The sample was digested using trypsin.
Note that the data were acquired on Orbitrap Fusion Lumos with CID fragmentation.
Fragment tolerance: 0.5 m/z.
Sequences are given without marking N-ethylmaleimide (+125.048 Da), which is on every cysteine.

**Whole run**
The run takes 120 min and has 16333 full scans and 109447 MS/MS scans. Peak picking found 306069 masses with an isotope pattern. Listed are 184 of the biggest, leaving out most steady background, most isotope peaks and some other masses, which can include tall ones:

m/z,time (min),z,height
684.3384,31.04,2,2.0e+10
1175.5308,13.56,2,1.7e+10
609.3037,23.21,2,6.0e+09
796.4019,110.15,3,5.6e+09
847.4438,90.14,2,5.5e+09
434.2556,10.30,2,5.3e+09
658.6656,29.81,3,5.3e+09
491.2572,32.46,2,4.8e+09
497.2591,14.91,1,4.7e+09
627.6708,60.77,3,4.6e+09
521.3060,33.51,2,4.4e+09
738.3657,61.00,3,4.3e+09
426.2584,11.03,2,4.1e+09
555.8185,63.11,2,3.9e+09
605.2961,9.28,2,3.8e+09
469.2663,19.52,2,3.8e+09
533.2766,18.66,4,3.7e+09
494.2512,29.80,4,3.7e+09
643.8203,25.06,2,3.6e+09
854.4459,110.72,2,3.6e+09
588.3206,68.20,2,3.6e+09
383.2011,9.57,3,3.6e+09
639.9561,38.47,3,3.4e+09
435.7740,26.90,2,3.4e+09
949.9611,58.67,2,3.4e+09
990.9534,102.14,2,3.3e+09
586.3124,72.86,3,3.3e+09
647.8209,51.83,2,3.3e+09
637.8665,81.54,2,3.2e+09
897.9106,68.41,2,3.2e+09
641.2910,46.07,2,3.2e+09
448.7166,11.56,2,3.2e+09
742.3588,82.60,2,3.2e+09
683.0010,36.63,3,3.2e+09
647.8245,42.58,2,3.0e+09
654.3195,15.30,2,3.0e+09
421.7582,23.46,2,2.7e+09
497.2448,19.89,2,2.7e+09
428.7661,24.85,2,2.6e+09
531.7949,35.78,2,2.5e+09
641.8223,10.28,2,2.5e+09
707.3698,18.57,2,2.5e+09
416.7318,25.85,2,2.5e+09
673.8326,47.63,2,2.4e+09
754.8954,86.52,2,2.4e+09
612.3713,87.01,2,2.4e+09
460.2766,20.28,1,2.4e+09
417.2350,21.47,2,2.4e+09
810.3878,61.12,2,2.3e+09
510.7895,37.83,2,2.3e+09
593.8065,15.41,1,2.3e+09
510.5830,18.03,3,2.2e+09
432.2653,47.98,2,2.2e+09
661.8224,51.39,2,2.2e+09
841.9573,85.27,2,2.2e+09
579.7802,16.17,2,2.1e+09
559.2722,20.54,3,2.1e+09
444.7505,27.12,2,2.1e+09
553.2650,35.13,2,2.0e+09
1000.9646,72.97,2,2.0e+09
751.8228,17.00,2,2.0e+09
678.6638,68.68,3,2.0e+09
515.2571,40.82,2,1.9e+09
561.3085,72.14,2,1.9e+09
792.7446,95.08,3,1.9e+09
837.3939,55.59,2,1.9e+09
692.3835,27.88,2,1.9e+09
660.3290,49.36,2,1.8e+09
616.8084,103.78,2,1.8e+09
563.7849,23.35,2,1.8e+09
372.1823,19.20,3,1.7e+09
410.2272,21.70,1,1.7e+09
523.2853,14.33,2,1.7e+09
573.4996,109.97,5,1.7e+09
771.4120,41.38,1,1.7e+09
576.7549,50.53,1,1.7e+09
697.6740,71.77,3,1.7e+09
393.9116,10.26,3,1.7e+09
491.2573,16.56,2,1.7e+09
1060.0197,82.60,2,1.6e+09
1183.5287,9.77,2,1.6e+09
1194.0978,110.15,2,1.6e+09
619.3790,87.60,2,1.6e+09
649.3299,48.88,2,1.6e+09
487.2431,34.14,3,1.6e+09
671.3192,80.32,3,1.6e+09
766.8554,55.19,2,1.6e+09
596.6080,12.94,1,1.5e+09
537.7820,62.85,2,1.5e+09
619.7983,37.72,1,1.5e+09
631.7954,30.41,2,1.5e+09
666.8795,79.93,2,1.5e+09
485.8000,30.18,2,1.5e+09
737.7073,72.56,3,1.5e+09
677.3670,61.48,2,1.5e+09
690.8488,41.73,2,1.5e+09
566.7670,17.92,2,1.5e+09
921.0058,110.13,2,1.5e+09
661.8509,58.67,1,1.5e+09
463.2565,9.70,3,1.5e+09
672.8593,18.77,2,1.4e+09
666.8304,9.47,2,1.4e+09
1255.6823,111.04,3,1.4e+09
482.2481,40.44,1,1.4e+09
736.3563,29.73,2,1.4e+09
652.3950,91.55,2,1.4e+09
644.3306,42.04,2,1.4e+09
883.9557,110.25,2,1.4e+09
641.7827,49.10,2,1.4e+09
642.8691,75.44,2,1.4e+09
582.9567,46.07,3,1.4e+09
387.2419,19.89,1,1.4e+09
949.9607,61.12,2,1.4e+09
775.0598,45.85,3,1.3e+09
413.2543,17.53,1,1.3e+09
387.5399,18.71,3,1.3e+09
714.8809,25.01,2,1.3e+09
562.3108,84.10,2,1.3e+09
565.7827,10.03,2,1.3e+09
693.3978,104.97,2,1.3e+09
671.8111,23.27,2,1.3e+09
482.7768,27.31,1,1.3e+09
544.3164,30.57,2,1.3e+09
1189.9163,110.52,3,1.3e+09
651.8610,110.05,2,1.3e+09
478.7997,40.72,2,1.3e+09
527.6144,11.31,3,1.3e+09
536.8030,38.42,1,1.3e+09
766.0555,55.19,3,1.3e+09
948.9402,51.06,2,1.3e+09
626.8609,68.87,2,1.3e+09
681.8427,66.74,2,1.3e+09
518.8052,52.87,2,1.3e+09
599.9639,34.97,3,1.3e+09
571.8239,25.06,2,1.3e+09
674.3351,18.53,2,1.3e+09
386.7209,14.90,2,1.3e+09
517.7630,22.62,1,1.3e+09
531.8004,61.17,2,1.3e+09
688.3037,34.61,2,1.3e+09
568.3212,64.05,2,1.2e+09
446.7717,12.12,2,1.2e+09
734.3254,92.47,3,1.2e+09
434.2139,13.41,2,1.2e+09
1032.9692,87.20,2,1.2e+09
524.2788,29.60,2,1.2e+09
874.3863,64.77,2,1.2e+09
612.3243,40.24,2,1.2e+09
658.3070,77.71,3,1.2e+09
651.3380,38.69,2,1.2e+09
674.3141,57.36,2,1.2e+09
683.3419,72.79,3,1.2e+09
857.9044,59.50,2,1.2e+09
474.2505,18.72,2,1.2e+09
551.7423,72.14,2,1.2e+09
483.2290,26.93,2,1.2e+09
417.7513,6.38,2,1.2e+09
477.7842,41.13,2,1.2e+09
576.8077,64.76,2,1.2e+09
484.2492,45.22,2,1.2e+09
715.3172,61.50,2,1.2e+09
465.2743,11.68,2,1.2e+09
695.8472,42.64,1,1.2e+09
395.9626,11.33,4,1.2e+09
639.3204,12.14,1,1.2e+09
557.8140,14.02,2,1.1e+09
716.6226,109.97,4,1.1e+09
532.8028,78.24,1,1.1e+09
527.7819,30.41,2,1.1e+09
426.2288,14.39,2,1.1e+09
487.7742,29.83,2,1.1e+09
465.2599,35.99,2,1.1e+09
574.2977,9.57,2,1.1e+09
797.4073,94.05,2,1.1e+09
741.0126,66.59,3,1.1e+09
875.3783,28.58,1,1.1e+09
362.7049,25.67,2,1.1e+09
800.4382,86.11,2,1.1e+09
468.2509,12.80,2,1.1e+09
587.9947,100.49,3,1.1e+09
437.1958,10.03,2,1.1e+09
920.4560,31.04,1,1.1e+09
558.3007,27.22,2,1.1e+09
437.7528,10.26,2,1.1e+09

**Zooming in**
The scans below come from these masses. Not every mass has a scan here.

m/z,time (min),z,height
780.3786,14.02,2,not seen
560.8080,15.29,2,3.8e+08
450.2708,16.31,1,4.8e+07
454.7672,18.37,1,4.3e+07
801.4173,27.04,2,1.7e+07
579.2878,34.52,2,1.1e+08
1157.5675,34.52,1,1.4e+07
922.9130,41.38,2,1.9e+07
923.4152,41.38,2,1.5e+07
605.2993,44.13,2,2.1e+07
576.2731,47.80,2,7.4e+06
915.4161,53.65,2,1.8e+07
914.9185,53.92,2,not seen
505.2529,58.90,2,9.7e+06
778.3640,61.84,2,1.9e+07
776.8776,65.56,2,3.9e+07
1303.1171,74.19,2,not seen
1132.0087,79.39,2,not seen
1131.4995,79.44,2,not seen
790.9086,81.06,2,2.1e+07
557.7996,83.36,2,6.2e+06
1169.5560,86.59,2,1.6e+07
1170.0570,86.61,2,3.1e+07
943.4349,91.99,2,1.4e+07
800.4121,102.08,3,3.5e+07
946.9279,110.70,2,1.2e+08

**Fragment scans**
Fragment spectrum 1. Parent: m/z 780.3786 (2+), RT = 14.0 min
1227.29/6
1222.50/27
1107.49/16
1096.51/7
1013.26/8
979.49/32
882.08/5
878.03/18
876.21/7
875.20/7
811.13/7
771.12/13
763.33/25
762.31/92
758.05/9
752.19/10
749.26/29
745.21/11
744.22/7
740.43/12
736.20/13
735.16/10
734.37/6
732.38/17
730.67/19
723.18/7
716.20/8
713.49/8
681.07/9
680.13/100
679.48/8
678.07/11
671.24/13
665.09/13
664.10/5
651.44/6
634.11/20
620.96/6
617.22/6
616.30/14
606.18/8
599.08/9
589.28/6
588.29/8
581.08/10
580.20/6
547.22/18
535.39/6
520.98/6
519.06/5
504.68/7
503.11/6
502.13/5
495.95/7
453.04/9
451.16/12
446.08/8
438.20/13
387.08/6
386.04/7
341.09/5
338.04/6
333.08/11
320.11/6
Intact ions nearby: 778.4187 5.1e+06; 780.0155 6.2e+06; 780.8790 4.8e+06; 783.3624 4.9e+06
Shortlist: {"VTHDQTEAMTLGTR": 0.99}
Labelled peaks: 680.13 -> y(12)^2; 979.49 -> y(9); 749.26 -> y(7); 1222.50 -> y(11); 730.67 -> y(13)^2; 547.22 -> y(5); 1107.49 -> y(10); 671.24 -> y(12)-H2O^2; 665.09 -> b(6)-NH3; 771.12 -> prec-H2O^2; 333.08 -> y(3); 581.08 -> b(5); 453.04 -> b(4); 1013.26 -> b(9); 446.08 -> y(4); 1096.51 -> b(10)-H2O; 811.13 -> b(7); 338.04 -> b(3); 320.11 -> b(3)-H2O

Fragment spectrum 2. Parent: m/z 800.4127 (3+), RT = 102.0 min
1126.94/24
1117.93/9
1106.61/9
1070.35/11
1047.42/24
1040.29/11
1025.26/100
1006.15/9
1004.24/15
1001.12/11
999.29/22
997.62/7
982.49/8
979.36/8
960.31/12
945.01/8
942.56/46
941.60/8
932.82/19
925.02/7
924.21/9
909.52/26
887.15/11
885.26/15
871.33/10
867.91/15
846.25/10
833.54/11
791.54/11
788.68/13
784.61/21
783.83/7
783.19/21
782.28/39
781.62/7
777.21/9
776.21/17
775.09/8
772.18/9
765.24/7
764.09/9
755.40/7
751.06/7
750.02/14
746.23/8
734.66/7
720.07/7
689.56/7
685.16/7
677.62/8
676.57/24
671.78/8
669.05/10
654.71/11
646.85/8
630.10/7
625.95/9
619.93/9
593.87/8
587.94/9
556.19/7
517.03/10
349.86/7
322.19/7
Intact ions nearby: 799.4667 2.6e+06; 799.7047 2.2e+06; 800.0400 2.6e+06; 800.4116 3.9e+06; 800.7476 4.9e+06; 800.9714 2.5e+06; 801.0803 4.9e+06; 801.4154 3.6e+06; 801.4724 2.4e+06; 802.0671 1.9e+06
Shortlist: {"YRVIDFPISNFSNSEIEQIK": 0.99}
Labelled peaks: 676.57 -> b(11)^2; 1126.94 -> b(19)^2; 1047.42 -> y(9); 776.21 -> b(6)-H2O; 885.26 -> b(15)^2; 1004.24 -> b(8); 960.31 -> y(8); 1070.35 -> b(18)^2; 1040.29 -> y(18)^2; 654.71 -> y(11)^2; 517.03 -> y(4); 846.25 -> y(7)

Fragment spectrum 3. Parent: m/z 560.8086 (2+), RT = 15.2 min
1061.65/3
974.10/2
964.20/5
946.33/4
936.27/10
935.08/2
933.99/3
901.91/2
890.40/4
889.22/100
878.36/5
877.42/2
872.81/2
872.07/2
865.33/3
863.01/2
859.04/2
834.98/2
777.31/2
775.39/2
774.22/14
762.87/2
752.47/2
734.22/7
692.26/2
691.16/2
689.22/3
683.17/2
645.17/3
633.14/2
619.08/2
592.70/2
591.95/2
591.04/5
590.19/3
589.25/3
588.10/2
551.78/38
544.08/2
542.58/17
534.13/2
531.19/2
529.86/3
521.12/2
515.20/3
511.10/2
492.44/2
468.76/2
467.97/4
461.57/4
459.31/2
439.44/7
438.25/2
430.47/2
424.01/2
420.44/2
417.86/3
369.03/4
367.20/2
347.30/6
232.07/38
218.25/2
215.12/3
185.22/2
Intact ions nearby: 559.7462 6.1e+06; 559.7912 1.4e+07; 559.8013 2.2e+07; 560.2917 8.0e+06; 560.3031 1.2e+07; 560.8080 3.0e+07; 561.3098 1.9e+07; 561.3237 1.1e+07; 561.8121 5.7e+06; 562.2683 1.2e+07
Shortlist: {"RVLYIEDGR": 0.99}
Labelled peaks: 889.22 -> b(7); 232.07 -> y(2); 551.78 -> prec-H2O^2; 774.22 -> b(6); 734.22 -> y(6)-H2O; 890.40 -> b(7) M+1; 369.03 -> b(3); 515.20 -> b(4)-NH3; 645.17 -> b(5); 865.33 -> y(7); 775.39 -> b(6) M+1

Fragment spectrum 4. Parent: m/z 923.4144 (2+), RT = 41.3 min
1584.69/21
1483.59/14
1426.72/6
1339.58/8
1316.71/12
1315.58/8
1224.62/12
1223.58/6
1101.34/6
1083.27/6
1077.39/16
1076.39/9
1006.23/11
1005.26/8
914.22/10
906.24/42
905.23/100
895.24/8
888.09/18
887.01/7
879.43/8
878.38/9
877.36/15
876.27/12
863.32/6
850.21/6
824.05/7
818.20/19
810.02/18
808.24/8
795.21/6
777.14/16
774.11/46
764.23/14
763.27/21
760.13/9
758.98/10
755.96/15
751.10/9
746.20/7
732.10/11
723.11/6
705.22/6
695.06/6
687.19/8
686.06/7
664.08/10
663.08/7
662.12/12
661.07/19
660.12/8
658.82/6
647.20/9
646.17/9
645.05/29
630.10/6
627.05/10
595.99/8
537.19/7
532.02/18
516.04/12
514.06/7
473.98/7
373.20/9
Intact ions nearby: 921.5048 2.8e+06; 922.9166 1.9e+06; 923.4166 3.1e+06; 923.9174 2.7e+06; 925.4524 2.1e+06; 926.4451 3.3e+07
Shortlist: {"NM(+15.99)TGSDFAEITTSTPEK via the M+1 peak": 0.85, "other": 0.15}
Labelled peaks: 763.27 -> y(7); 876.27 -> y(8); 373.20 -> y(3); 751.10 -> b(7)-H2O; 1076.39 -> y(10); 1005.26 -> y(9); 746.20 -> y(7)-NH3; 473.98 -> y(4); 1223.58 -> y(11)

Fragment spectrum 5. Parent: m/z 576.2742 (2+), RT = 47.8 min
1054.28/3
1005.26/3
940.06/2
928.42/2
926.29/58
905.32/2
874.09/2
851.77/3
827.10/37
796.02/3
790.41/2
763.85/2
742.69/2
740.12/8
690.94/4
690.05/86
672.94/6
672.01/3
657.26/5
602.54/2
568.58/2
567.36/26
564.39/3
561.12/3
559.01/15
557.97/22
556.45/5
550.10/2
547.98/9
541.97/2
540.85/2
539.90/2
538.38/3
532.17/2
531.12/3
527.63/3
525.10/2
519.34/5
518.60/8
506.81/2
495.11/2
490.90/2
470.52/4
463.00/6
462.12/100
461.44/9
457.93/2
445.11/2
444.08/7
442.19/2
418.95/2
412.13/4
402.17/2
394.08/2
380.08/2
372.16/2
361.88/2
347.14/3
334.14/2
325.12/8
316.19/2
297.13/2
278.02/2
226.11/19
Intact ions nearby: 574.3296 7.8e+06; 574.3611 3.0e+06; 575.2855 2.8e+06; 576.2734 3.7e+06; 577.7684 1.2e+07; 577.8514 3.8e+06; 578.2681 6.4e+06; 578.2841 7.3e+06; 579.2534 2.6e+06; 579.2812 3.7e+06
Shortlist: {"PQVSYDPSMK": 0.99}
Labelled peaks: 462.12 -> y(4); 690.05 -> b(6); 926.29 -> y(8); 827.10 -> y(7); 567.36 -> prec-H2O^2; 557.97 -> b(5)-NH3; 226.11 -> b(2); 518.60 -> y(9)-H2O^2; 325.12 -> b(3); 740.12 -> y(6); 444.08 -> y(4)-H2O; 463.00 -> y(4) M+1; 412.13 -> b(4); 690.94 -> b(6) M+1; 1005.26 -> b(9); 527.63 -> y(9)^2; 1054.28 -> y(9); 347.14 -> y(3)-H2O; 874.09 -> b(8); 297.13 -> a(3); 394.08 -> b(4)-H2O; 278.02 -> y(2)

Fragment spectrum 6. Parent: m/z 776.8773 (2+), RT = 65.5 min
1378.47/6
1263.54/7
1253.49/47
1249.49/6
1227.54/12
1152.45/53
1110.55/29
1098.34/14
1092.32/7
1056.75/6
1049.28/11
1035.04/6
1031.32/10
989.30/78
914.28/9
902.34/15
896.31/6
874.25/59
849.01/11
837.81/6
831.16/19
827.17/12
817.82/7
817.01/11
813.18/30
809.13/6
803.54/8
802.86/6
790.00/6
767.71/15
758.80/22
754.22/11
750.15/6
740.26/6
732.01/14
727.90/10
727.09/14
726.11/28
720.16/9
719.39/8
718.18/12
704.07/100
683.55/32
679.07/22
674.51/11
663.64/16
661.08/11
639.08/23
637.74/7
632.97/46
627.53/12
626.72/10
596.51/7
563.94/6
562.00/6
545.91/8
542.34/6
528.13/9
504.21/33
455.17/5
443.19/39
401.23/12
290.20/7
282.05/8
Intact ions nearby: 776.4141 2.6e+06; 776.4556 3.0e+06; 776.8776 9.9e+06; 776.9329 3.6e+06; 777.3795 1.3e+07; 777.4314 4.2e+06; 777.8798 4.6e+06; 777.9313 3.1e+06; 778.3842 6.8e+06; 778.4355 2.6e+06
Shortlist: {"VSITYDGLAEDVDR": 0.99}
Labelled peaks: 704.07 -> y(6); 989.30 -> y(9); 874.25 -> y(8); 1152.45 -> y(10); 1253.49 -> y(11); 632.97 -> y(5); 504.21 -> y(4); 683.55 -> y(12)^2; 679.07 -> b(6); 831.16 -> b(8)-H2O; 902.34 -> b(9)-H2O; 767.71 -> prec-H2O^2; 627.53 -> y(11)^2; 401.23 -> b(4); 718.18 -> b(7)-H2O; 661.08 -> b(6)-H2O; 1049.28 -> b(10); 1031.32 -> b(10)-H2O; 282.05 -> b(3)-H2O; 290.20 -> y(2); 1263.54 -> b(12); 1378.47 -> b(13); 563.94 -> b(5)

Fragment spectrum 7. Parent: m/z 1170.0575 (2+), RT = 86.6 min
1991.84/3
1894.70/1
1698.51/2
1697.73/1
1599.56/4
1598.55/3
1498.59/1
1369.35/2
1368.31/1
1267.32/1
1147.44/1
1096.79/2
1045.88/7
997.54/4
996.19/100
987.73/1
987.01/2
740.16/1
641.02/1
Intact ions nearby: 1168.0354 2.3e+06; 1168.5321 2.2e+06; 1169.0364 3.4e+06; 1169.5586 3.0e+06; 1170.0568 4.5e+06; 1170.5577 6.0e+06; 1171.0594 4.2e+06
Shortlist: {"TFVPPVVTETGNDEDVNDYVK via the M+1 peak": 0.65, "TFVPPVVTETGN(+0.98)DEDVNDYVK": 0.15, "TFVPPVVTETGNDEDVN(+0.98)DYVK": 0.10}
Labelled peaks, taking the likeliest candidate: 996.19 -> y(18)^2; 1045.88 -> y(19)^2; 1598.55 -> y(14)

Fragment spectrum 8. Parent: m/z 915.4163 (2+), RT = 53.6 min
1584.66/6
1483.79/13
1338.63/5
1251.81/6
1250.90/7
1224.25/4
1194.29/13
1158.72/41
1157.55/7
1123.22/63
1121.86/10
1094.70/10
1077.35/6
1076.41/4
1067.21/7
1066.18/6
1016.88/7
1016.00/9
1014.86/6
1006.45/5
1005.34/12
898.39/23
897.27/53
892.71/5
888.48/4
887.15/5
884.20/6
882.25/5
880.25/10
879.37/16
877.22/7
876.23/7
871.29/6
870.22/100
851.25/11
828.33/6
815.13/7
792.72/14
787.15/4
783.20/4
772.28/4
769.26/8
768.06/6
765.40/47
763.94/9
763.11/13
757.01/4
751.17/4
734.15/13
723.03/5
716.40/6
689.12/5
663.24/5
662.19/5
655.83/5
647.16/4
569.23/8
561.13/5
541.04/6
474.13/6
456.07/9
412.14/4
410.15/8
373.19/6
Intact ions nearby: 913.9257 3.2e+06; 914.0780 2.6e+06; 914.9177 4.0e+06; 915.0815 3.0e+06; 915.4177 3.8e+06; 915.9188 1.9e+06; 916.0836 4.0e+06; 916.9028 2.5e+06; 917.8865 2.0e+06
Shortlist: {"NMTGSDFAEITTSTPEK via the M+1 peak": 0.90}
Labelled peaks: 792.72 -> y(15)^2; 763.11 -> y(7); 1005.34 -> y(9); 373.19 -> y(3); 561.13 -> y(5); 1006.45 -> y(9) M+1; 662.19 -> y(6); 1076.41 -> y(10)

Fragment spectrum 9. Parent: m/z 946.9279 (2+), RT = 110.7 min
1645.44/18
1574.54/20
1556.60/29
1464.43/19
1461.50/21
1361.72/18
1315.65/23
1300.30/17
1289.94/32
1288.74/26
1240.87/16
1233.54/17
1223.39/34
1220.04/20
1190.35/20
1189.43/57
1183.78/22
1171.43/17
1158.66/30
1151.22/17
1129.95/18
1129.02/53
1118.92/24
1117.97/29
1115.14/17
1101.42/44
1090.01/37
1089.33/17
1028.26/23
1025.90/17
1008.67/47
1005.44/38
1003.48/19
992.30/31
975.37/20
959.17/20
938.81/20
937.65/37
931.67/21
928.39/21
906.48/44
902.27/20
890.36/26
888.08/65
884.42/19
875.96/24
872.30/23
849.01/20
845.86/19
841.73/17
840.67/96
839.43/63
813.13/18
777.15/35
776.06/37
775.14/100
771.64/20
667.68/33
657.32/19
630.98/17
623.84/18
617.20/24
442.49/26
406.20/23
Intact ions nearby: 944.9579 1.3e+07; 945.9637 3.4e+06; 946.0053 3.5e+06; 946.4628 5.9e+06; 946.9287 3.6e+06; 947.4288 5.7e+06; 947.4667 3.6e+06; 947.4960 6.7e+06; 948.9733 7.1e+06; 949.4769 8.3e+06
Shortlist: {"VCNYVDWIQNTIADN": 0.95}
Labelled peaks: 775.14 -> y(7); 888.08 -> y(8); 1189.43 -> y(10); 1101.42 -> b(8)-NH3; 1005.44 -> b(7); 937.65 -> prec-H2O^2; 776.06 -> y(7) M+1; 1556.60 -> b(12)-H2O; 1288.74 -> y(11); 1461.50 -> b(11); 1190.35 -> y(10) M+1; 1574.54 -> b(12); 1171.43 -> y(10)-H2O

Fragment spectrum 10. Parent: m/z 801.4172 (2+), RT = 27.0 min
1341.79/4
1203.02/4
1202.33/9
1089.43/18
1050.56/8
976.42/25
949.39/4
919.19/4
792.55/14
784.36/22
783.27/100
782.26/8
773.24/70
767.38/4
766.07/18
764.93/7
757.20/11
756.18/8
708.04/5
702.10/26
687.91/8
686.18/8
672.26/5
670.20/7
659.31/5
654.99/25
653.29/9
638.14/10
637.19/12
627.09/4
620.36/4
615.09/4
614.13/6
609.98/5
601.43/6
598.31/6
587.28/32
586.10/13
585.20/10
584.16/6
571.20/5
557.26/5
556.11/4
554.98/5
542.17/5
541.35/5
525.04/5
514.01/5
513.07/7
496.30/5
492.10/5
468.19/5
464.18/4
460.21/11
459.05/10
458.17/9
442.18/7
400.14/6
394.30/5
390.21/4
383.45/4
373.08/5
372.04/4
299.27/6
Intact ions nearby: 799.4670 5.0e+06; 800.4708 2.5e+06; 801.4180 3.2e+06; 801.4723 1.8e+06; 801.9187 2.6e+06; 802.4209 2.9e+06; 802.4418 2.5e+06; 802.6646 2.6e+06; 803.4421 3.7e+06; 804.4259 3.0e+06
Shortlist: {"SVNVLLGHETYQNK": 0.99}
Labelled peaks: 976.42 -> y(8); 1089.43 -> y(9); 792.55 -> prec-H2O^2; 460.21 -> y(7)^2; 653.29 -> y(5); 782.26 -> y(6); 1050.56 -> b(10); 400.14 -> b(4); 598.31 -> a(6); 496.30 -> b(5)-NH3; 949.39 -> b(9)

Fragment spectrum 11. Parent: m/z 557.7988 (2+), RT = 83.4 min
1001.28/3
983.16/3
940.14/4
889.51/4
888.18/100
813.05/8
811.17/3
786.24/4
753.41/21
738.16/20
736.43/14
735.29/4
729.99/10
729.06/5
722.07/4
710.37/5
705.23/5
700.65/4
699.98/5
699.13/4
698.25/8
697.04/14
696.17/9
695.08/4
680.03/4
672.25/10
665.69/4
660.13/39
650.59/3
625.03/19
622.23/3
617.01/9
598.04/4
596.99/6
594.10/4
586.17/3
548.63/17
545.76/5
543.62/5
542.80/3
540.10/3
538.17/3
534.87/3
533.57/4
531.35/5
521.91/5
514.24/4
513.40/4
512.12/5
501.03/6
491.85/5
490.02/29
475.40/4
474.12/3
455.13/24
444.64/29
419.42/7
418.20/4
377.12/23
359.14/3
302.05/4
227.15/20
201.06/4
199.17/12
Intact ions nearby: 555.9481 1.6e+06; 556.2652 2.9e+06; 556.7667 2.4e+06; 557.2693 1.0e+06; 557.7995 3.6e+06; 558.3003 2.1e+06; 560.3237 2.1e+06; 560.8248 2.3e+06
Shortlist: {"LLCGLLSDR": 0.99}
Labelled peaks: 888.18 -> y(7); 660.13 -> y(6); 490.02 -> y(4); 444.64 -> y(7)^2; 455.13 -> b(3); 377.12 -> y(3); 227.15 -> b(2); 738.16 -> b(6); 625.03 -> b(5); 548.63 -> prec-H2O^2; 199.17 -> a(2); 512.12 -> b(4); 940.14 -> b(8); 1001.28 -> y(8); 586.17 -> y(5)-NH3

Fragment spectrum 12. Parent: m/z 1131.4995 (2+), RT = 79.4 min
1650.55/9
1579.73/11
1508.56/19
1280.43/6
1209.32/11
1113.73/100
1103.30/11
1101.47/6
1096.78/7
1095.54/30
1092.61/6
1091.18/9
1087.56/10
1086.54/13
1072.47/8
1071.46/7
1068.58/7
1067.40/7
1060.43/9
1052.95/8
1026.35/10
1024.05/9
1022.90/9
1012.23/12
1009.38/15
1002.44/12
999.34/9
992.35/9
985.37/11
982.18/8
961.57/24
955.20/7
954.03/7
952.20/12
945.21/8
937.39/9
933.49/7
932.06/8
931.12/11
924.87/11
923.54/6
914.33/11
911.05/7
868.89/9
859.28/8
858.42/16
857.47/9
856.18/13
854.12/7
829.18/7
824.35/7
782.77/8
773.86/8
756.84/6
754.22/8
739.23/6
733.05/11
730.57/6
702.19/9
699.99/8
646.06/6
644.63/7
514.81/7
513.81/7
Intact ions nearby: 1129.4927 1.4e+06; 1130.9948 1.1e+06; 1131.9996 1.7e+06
Shortlist: {"GYEVYAACANTGGFSEEQLK": 0.99}
Labelled peaks: 1095.54 -> y(10); 1508.56 -> y(13); 1579.73 -> y(14); 1209.32 -> y(11); 733.05 -> y(6); 1650.55 -> y(15); 937.39 -> y(8); 982.18 -> b(8); 754.22 -> b(7); 646.06 -> y(5); 1280.43 -> y(12)

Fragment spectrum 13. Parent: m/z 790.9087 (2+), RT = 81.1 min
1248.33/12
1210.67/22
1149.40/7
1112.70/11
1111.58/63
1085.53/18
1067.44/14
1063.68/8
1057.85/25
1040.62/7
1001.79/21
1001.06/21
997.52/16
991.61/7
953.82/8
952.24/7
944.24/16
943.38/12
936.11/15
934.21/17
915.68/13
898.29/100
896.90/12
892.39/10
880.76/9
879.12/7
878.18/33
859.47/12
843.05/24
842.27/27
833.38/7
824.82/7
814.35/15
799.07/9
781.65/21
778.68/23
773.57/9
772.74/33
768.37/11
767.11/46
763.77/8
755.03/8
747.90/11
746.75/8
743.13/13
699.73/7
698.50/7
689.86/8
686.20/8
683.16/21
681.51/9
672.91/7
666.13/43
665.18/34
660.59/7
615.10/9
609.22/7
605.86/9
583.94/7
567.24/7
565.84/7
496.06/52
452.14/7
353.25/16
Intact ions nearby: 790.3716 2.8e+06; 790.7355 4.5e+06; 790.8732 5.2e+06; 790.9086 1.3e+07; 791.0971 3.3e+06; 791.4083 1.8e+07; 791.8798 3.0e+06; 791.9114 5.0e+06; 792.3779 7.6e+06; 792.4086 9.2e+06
Shortlist: {"ELGAVNVMTGIYTGR": 0.99}
Labelled peaks: 898.29 -> y(8); 1111.58 -> y(10); 496.06 -> y(4); 767.11 -> y(7); 666.13 -> y(6); 665.18 -> b(7)-H2O; 1210.67 -> y(11); 683.16 -> b(7); 781.65 -> prec-H2O^2; 1085.53 -> b(11); 997.52 -> y(9); 353.25 -> b(4)-H2O; 814.35 -> b(8); 1067.44 -> b(11)-H2O; 1248.33 -> b(12); 1112.70 -> y(10) M+1; 605.86 -> y(11)^2; 609.22 -> y(5); 452.14 -> b(5)-H2O; 567.24 -> b(6)-NH3

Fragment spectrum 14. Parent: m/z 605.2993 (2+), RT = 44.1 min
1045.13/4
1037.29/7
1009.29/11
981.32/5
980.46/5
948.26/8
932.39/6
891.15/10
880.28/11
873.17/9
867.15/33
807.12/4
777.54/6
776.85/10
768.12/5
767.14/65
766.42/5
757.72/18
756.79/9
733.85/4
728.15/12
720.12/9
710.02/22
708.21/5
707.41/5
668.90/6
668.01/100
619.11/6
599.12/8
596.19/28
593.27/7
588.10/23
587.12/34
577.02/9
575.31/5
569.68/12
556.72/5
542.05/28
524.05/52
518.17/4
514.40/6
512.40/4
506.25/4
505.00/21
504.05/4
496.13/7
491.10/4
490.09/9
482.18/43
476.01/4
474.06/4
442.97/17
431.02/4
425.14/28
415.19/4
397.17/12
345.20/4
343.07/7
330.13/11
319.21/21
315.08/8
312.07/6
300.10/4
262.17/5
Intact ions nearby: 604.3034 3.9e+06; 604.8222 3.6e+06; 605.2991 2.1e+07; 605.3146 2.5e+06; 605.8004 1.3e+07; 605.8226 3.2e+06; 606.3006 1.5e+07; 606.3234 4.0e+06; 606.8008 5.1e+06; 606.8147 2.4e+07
Shortlist: {"EAEIVWYGSR": 0.99}
Labelled peaks: 668.01 -> y(5); 767.14 -> y(6); 524.05 -> b(5)-H2O; 482.18 -> y(4); 596.19 -> prec-H2O^2; 542.05 -> b(5); 425.14 -> b(4)-H2O; 505.00 -> y(8)^2; 442.97 -> b(4); 728.15 -> b(6); 880.28 -> y(7); 1009.29 -> y(8); 891.15 -> b(7); 873.17 -> b(7)-H2O; 948.26 -> b(8); 668.90 -> y(5) M+1; 768.12 -> y(6) M+1

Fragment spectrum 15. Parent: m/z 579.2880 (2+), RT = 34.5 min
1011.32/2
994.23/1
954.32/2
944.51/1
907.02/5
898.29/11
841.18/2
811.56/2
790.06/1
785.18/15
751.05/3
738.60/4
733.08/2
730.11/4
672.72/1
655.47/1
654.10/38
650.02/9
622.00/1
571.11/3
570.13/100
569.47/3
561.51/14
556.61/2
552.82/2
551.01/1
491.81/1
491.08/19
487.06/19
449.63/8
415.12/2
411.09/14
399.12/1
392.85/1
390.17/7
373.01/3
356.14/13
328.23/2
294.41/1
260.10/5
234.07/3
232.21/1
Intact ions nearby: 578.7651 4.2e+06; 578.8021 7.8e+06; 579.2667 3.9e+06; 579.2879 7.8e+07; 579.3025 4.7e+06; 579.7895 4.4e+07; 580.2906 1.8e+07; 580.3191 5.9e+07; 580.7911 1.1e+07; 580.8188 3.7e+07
Shortlist: {"QMLMYTGVSK": 0.99}
Labelled peaks: 570.13 -> prec-H2O^2; 654.10 -> y(6); 487.06 -> b(4)-NH3; 491.08 -> y(5); 785.18 -> y(7); 356.14 -> b(3)-NH3; 898.29 -> y(8); 650.02 -> b(5)-NH3; 449.63 -> y(8)^2; 390.17 -> y(4); 260.10 -> b(2); 751.05 -> b(6)-NH3; 234.07 -> y(2)

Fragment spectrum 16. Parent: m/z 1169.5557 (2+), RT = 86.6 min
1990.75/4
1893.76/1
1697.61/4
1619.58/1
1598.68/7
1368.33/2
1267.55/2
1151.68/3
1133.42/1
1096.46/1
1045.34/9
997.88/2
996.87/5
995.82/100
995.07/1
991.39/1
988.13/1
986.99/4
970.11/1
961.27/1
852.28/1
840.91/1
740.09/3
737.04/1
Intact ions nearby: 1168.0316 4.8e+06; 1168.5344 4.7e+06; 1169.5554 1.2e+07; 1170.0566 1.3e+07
Shortlist: {"TFVPPVVTETGNDEDVNDYVK": 0.99}
Labelled peaks: 995.82 -> y(18)^2; 1045.34 -> y(19)^2; 1598.68 -> y(14); 1697.61 -> y(15); 1990.75 -> y(18); 986.99 -> y(18)-H2O^2; 852.28 -> y(7)

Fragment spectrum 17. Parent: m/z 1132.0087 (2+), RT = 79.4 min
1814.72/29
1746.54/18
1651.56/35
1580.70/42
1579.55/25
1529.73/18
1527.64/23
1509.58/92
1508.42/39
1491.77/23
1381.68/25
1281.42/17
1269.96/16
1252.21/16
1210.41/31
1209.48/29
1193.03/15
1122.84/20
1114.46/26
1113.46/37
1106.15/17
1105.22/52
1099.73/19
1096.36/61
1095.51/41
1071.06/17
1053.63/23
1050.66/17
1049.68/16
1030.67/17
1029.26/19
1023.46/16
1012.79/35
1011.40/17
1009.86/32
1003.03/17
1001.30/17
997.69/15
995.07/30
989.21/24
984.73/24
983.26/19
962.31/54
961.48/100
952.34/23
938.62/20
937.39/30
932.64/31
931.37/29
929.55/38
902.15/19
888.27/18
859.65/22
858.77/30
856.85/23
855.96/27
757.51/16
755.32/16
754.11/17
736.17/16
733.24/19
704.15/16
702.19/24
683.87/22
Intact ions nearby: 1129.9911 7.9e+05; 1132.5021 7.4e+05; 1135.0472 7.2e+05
Shortlist: {"GYEVYAACAN(+0.98)TGGFSEEQLK": 0.30, "other": 0.70}
Labelled peaks: 1509.58 -> y(13); 1580.70 -> y(14); 1095.51 -> y(10); 1651.56 -> y(15); 1210.41 -> y(11); 937.39 -> y(8); 1814.72 -> y(16); 1122.84 -> prec-H2O^2; 733.24 -> y(6); 1746.54 -> b(16); 1281.42 -> y(12)

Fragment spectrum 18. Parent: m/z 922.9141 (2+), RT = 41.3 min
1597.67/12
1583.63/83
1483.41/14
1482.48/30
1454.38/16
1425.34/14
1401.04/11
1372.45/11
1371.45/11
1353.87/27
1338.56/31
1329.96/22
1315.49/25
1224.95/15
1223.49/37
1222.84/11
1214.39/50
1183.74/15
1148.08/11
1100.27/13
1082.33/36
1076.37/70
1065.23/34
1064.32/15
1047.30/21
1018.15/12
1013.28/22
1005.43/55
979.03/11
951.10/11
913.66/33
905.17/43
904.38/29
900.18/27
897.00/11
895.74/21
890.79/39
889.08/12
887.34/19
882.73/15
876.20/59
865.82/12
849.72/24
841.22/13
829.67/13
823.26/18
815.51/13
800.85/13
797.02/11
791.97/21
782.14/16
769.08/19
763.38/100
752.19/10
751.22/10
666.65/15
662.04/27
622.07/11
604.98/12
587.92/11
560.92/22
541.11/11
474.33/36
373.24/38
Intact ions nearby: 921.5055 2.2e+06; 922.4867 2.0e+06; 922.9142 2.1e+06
Shortlist: {"NM(+15.99)TGSDFAEITTSTPEK": 0.99}
Labelled peaks: 763.38 -> y(7); 1583.63 -> y(15); 1076.37 -> y(10); 876.20 -> y(8); 1005.43 -> y(9); 373.24 -> y(3); 1223.49 -> y(11); 1082.33 -> b(10); 474.33 -> y(4); 913.66 -> prec-H2O^2; 1338.56 -> y(12); 1482.48 -> y(14); 662.04 -> y(6); 769.08 -> b(7); 823.26 -> b(8)-NH3; 1454.38 -> b(14)-H2O; 1064.32 -> b(10)-H2O; 1483.41 -> y(14) M+1; 1425.34 -> y(13); 865.82 -> y(16)^2; 604.98 -> b(6)-NH3; 1371.45 -> b(13); 951.10 -> b(9)-H2O; 622.07 -> b(6); 1372.45 -> b(13) M+1; 751.22 -> b(7)-H2O

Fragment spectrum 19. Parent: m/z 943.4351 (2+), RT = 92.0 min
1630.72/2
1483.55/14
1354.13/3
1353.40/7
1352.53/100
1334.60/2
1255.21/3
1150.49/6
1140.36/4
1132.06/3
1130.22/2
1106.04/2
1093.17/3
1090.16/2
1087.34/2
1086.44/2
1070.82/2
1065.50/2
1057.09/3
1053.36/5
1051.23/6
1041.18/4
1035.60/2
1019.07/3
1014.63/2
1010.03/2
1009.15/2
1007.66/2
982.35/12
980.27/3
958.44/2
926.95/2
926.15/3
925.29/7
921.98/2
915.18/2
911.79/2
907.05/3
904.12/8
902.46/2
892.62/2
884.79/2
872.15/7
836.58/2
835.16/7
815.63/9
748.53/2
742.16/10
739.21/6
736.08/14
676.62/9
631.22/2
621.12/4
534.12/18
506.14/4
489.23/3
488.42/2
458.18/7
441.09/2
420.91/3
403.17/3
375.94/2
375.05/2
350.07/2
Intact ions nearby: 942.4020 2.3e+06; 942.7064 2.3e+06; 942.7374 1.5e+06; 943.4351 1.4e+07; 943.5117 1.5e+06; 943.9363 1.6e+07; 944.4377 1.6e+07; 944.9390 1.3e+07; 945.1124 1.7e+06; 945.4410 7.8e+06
Shortlist: {"AALFMPDSAFVDSTEER": 0.99}
Labelled peaks: 1352.53 -> y(12) or b(13); 534.12 -> y(4) or b(5); 1483.55 -> y(13); 736.08 -> y(6); 982.35 -> y(8); 742.16 -> y(13)^2; 815.63 -> y(14)^2; 676.62 -> y(12)^2; 904.12 -> b(9); 835.16 -> y(7); 1150.49 -> b(11); 1051.23 -> b(10); 1053.36 -> y(9); 506.14 -> a(5); 621.12 -> y(5); 1140.36 -> y(10); 403.17 -> b(4); 631.22 -> b(6)

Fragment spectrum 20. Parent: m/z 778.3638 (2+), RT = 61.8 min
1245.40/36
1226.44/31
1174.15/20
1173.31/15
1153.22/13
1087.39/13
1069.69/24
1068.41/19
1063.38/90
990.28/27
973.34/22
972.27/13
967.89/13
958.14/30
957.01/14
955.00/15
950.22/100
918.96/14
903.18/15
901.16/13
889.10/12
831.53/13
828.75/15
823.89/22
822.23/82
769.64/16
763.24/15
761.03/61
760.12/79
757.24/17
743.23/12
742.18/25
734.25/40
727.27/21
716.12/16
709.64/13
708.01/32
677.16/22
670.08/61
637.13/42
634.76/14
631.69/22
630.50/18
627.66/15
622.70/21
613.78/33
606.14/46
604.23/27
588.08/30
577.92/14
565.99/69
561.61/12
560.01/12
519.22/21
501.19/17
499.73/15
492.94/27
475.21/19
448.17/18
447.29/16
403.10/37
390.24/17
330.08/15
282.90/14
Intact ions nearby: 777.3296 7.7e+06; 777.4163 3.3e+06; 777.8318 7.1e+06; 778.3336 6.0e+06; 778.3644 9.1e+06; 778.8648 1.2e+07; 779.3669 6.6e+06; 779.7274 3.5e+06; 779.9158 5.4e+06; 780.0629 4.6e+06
Shortlist: {"TDLYLQNAAYCR": 0.99}
Labelled peaks: 950.22 -> y(7); 1063.38 -> y(8); 822.23 -> y(6); 565.99 -> y(3); 670.08 -> y(10)^2; 606.14 -> b(5); 637.13 -> y(4); 734.25 -> b(6); 403.10 -> y(2); 613.78 -> y(9)^2; 708.01 -> y(5); 1226.44 -> y(9); 588.08 -> b(5)-H2O; 492.94 -> b(4); 990.28 -> b(9); 973.34 -> b(9)-NH3; 716.12 -> b(6)-H2O; 330.08 -> b(3); 972.27 -> b(9)-H2O

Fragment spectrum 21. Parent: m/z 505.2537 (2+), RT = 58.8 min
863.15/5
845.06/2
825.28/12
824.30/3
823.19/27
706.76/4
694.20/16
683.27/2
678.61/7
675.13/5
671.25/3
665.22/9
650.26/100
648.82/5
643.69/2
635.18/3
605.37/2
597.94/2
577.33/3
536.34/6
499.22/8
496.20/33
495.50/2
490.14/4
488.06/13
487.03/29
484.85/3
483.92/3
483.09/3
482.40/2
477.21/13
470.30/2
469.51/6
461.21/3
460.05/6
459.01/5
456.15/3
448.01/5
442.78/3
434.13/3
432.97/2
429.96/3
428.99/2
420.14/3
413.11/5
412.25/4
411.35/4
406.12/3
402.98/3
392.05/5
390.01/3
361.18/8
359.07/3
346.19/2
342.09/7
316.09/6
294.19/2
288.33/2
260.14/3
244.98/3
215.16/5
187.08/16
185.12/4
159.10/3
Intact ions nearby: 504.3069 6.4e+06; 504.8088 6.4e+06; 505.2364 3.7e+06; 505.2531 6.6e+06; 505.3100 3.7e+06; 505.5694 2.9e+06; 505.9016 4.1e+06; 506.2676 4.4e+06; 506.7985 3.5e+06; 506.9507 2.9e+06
Shortlist: {"ADEWFTLK": 0.99}
Labelled peaks: 496.20 -> prec-H2O^2; 823.19 -> y(6); 694.20 -> y(5); 187.08 -> b(2); 361.18 -> y(3); 316.09 -> b(3); 863.15 -> b(7); 490.14 -> y(4)-H2O; 260.14 -> y(2); 824.30 -> y(6) M+1

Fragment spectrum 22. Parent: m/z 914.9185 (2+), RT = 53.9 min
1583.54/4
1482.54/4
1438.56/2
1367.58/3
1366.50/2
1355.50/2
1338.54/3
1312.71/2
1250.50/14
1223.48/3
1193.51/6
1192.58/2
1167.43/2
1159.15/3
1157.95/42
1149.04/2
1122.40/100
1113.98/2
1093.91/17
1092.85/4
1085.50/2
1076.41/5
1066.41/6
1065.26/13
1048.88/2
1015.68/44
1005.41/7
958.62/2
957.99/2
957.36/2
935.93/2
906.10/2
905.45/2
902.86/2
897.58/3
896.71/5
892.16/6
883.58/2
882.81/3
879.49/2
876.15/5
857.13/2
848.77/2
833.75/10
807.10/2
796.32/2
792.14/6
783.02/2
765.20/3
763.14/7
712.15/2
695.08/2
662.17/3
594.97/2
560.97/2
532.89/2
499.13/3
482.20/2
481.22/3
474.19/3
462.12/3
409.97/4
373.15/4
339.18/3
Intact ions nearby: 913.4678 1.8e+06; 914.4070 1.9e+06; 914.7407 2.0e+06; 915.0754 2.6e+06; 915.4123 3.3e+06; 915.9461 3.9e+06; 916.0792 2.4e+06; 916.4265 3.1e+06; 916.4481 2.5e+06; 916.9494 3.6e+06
Relative to scan 18, this peptide measures about 15.99 Da lighter. The peaks in common include that scan's y(4), y(6), y(7), y(9), y(10), y(11), y(14) and y(15). Moved by the same mass: scan 18's b(13) to 1355.50.
Shortlist: {"NMTGSDFAEITTSTPEK": 0.99}
Labelled peaks: 1250.50 -> b(12)-H2O; 763.14 -> y(7); 1005.41 -> y(9); 792.14 -> y(15)^2; 1076.41 -> y(10); 373.15 -> y(3); 1482.54 -> y(14); 1583.54 -> y(15); 662.17 -> y(6); 1223.48 -> y(11); 474.19 -> y(4); 560.97 -> y(5); 1167.43 -> b(11); 1355.50 -> b(13)

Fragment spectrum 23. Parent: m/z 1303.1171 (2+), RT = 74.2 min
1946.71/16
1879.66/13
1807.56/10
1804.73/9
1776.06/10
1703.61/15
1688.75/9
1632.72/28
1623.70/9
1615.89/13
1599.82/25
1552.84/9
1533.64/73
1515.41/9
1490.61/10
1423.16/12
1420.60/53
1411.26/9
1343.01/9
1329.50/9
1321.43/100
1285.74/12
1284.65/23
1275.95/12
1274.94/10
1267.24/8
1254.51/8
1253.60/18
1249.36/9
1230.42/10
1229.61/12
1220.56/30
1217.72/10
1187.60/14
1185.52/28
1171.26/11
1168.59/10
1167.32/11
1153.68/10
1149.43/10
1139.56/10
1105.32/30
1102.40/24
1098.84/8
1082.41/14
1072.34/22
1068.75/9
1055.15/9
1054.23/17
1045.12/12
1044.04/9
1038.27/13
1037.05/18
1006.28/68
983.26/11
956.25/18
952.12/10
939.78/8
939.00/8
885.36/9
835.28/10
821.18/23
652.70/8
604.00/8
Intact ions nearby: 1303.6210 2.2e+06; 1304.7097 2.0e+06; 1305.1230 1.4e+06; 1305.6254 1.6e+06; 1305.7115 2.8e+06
Shortlist: {"AVSEASNNEAVLVTDVGQNQMMAAR": 0.99}
Labelled peaks: 1321.43 -> y(12); 1533.64 -> y(14); 1006.28 -> y(9); 1420.60 -> y(13); 1220.56 -> y(11); 1105.32 -> y(10); 1185.52 -> b(12); 1632.72 -> y(15); 1599.82 -> b(16); 1284.65 -> b(13); 821.18 -> y(7); 1072.34 -> b(11); 956.25 -> b(10)-NH3; 1054.23 -> b(11)-H2O; 1946.71 -> y(18); 1703.61 -> y(16); 1285.74 -> b(13) M+1; 1167.32 -> b(12)-H2O; 885.36 -> b(9)-NH3; 1055.15 -> b(11)-H2O M+1

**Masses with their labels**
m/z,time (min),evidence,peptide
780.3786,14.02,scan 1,VTHDQTEAMTLGTR
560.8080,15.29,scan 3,RVLYIEDGR
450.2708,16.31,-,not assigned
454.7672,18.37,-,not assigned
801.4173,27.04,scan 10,SVNVLLGHETYQNK
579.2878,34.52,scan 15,QMLMYTGVSK
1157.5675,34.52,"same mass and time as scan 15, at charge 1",QMLMYTGVSK
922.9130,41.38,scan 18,NM(+15.99)TGSDFAEITTSTPEK
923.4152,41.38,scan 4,NM(+15.99)TGSDFAEITTSTPEK via the M+1 peak
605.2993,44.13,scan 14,EAEIVWYGSR
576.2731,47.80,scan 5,PQVSYDPSMK
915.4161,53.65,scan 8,NMTGSDFAEITTSTPEK via the M+1 peak
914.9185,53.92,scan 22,NMTGSDFAEITTSTPEK
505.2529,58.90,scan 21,ADEWFTLK
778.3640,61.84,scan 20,TDLYLQNAAYCR
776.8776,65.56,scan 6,VSITYDGLAEDVDR
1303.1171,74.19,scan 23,AVSEASNNEAVLVTDVGQNQMMAAR
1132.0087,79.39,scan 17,GYEVYAACAN(+0.98)TGGFSEEQLK (only a guess)
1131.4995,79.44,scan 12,GYEVYAACANTGGFSEEQLK
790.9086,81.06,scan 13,ELGAVNVMTGIYTGR
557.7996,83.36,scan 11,LLCGLLSDR
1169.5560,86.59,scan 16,TFVPPVVTETGNDEDVNDYVK
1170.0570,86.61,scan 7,TFVPPVVTETGNDEDVNDYVK via the M+1 peak (uncertain)
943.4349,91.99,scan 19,AALFMPDSAFVDSTEER
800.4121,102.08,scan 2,YRVIDFPISNFSNSEIEQIK
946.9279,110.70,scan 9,VCNYVDWIQNTIADN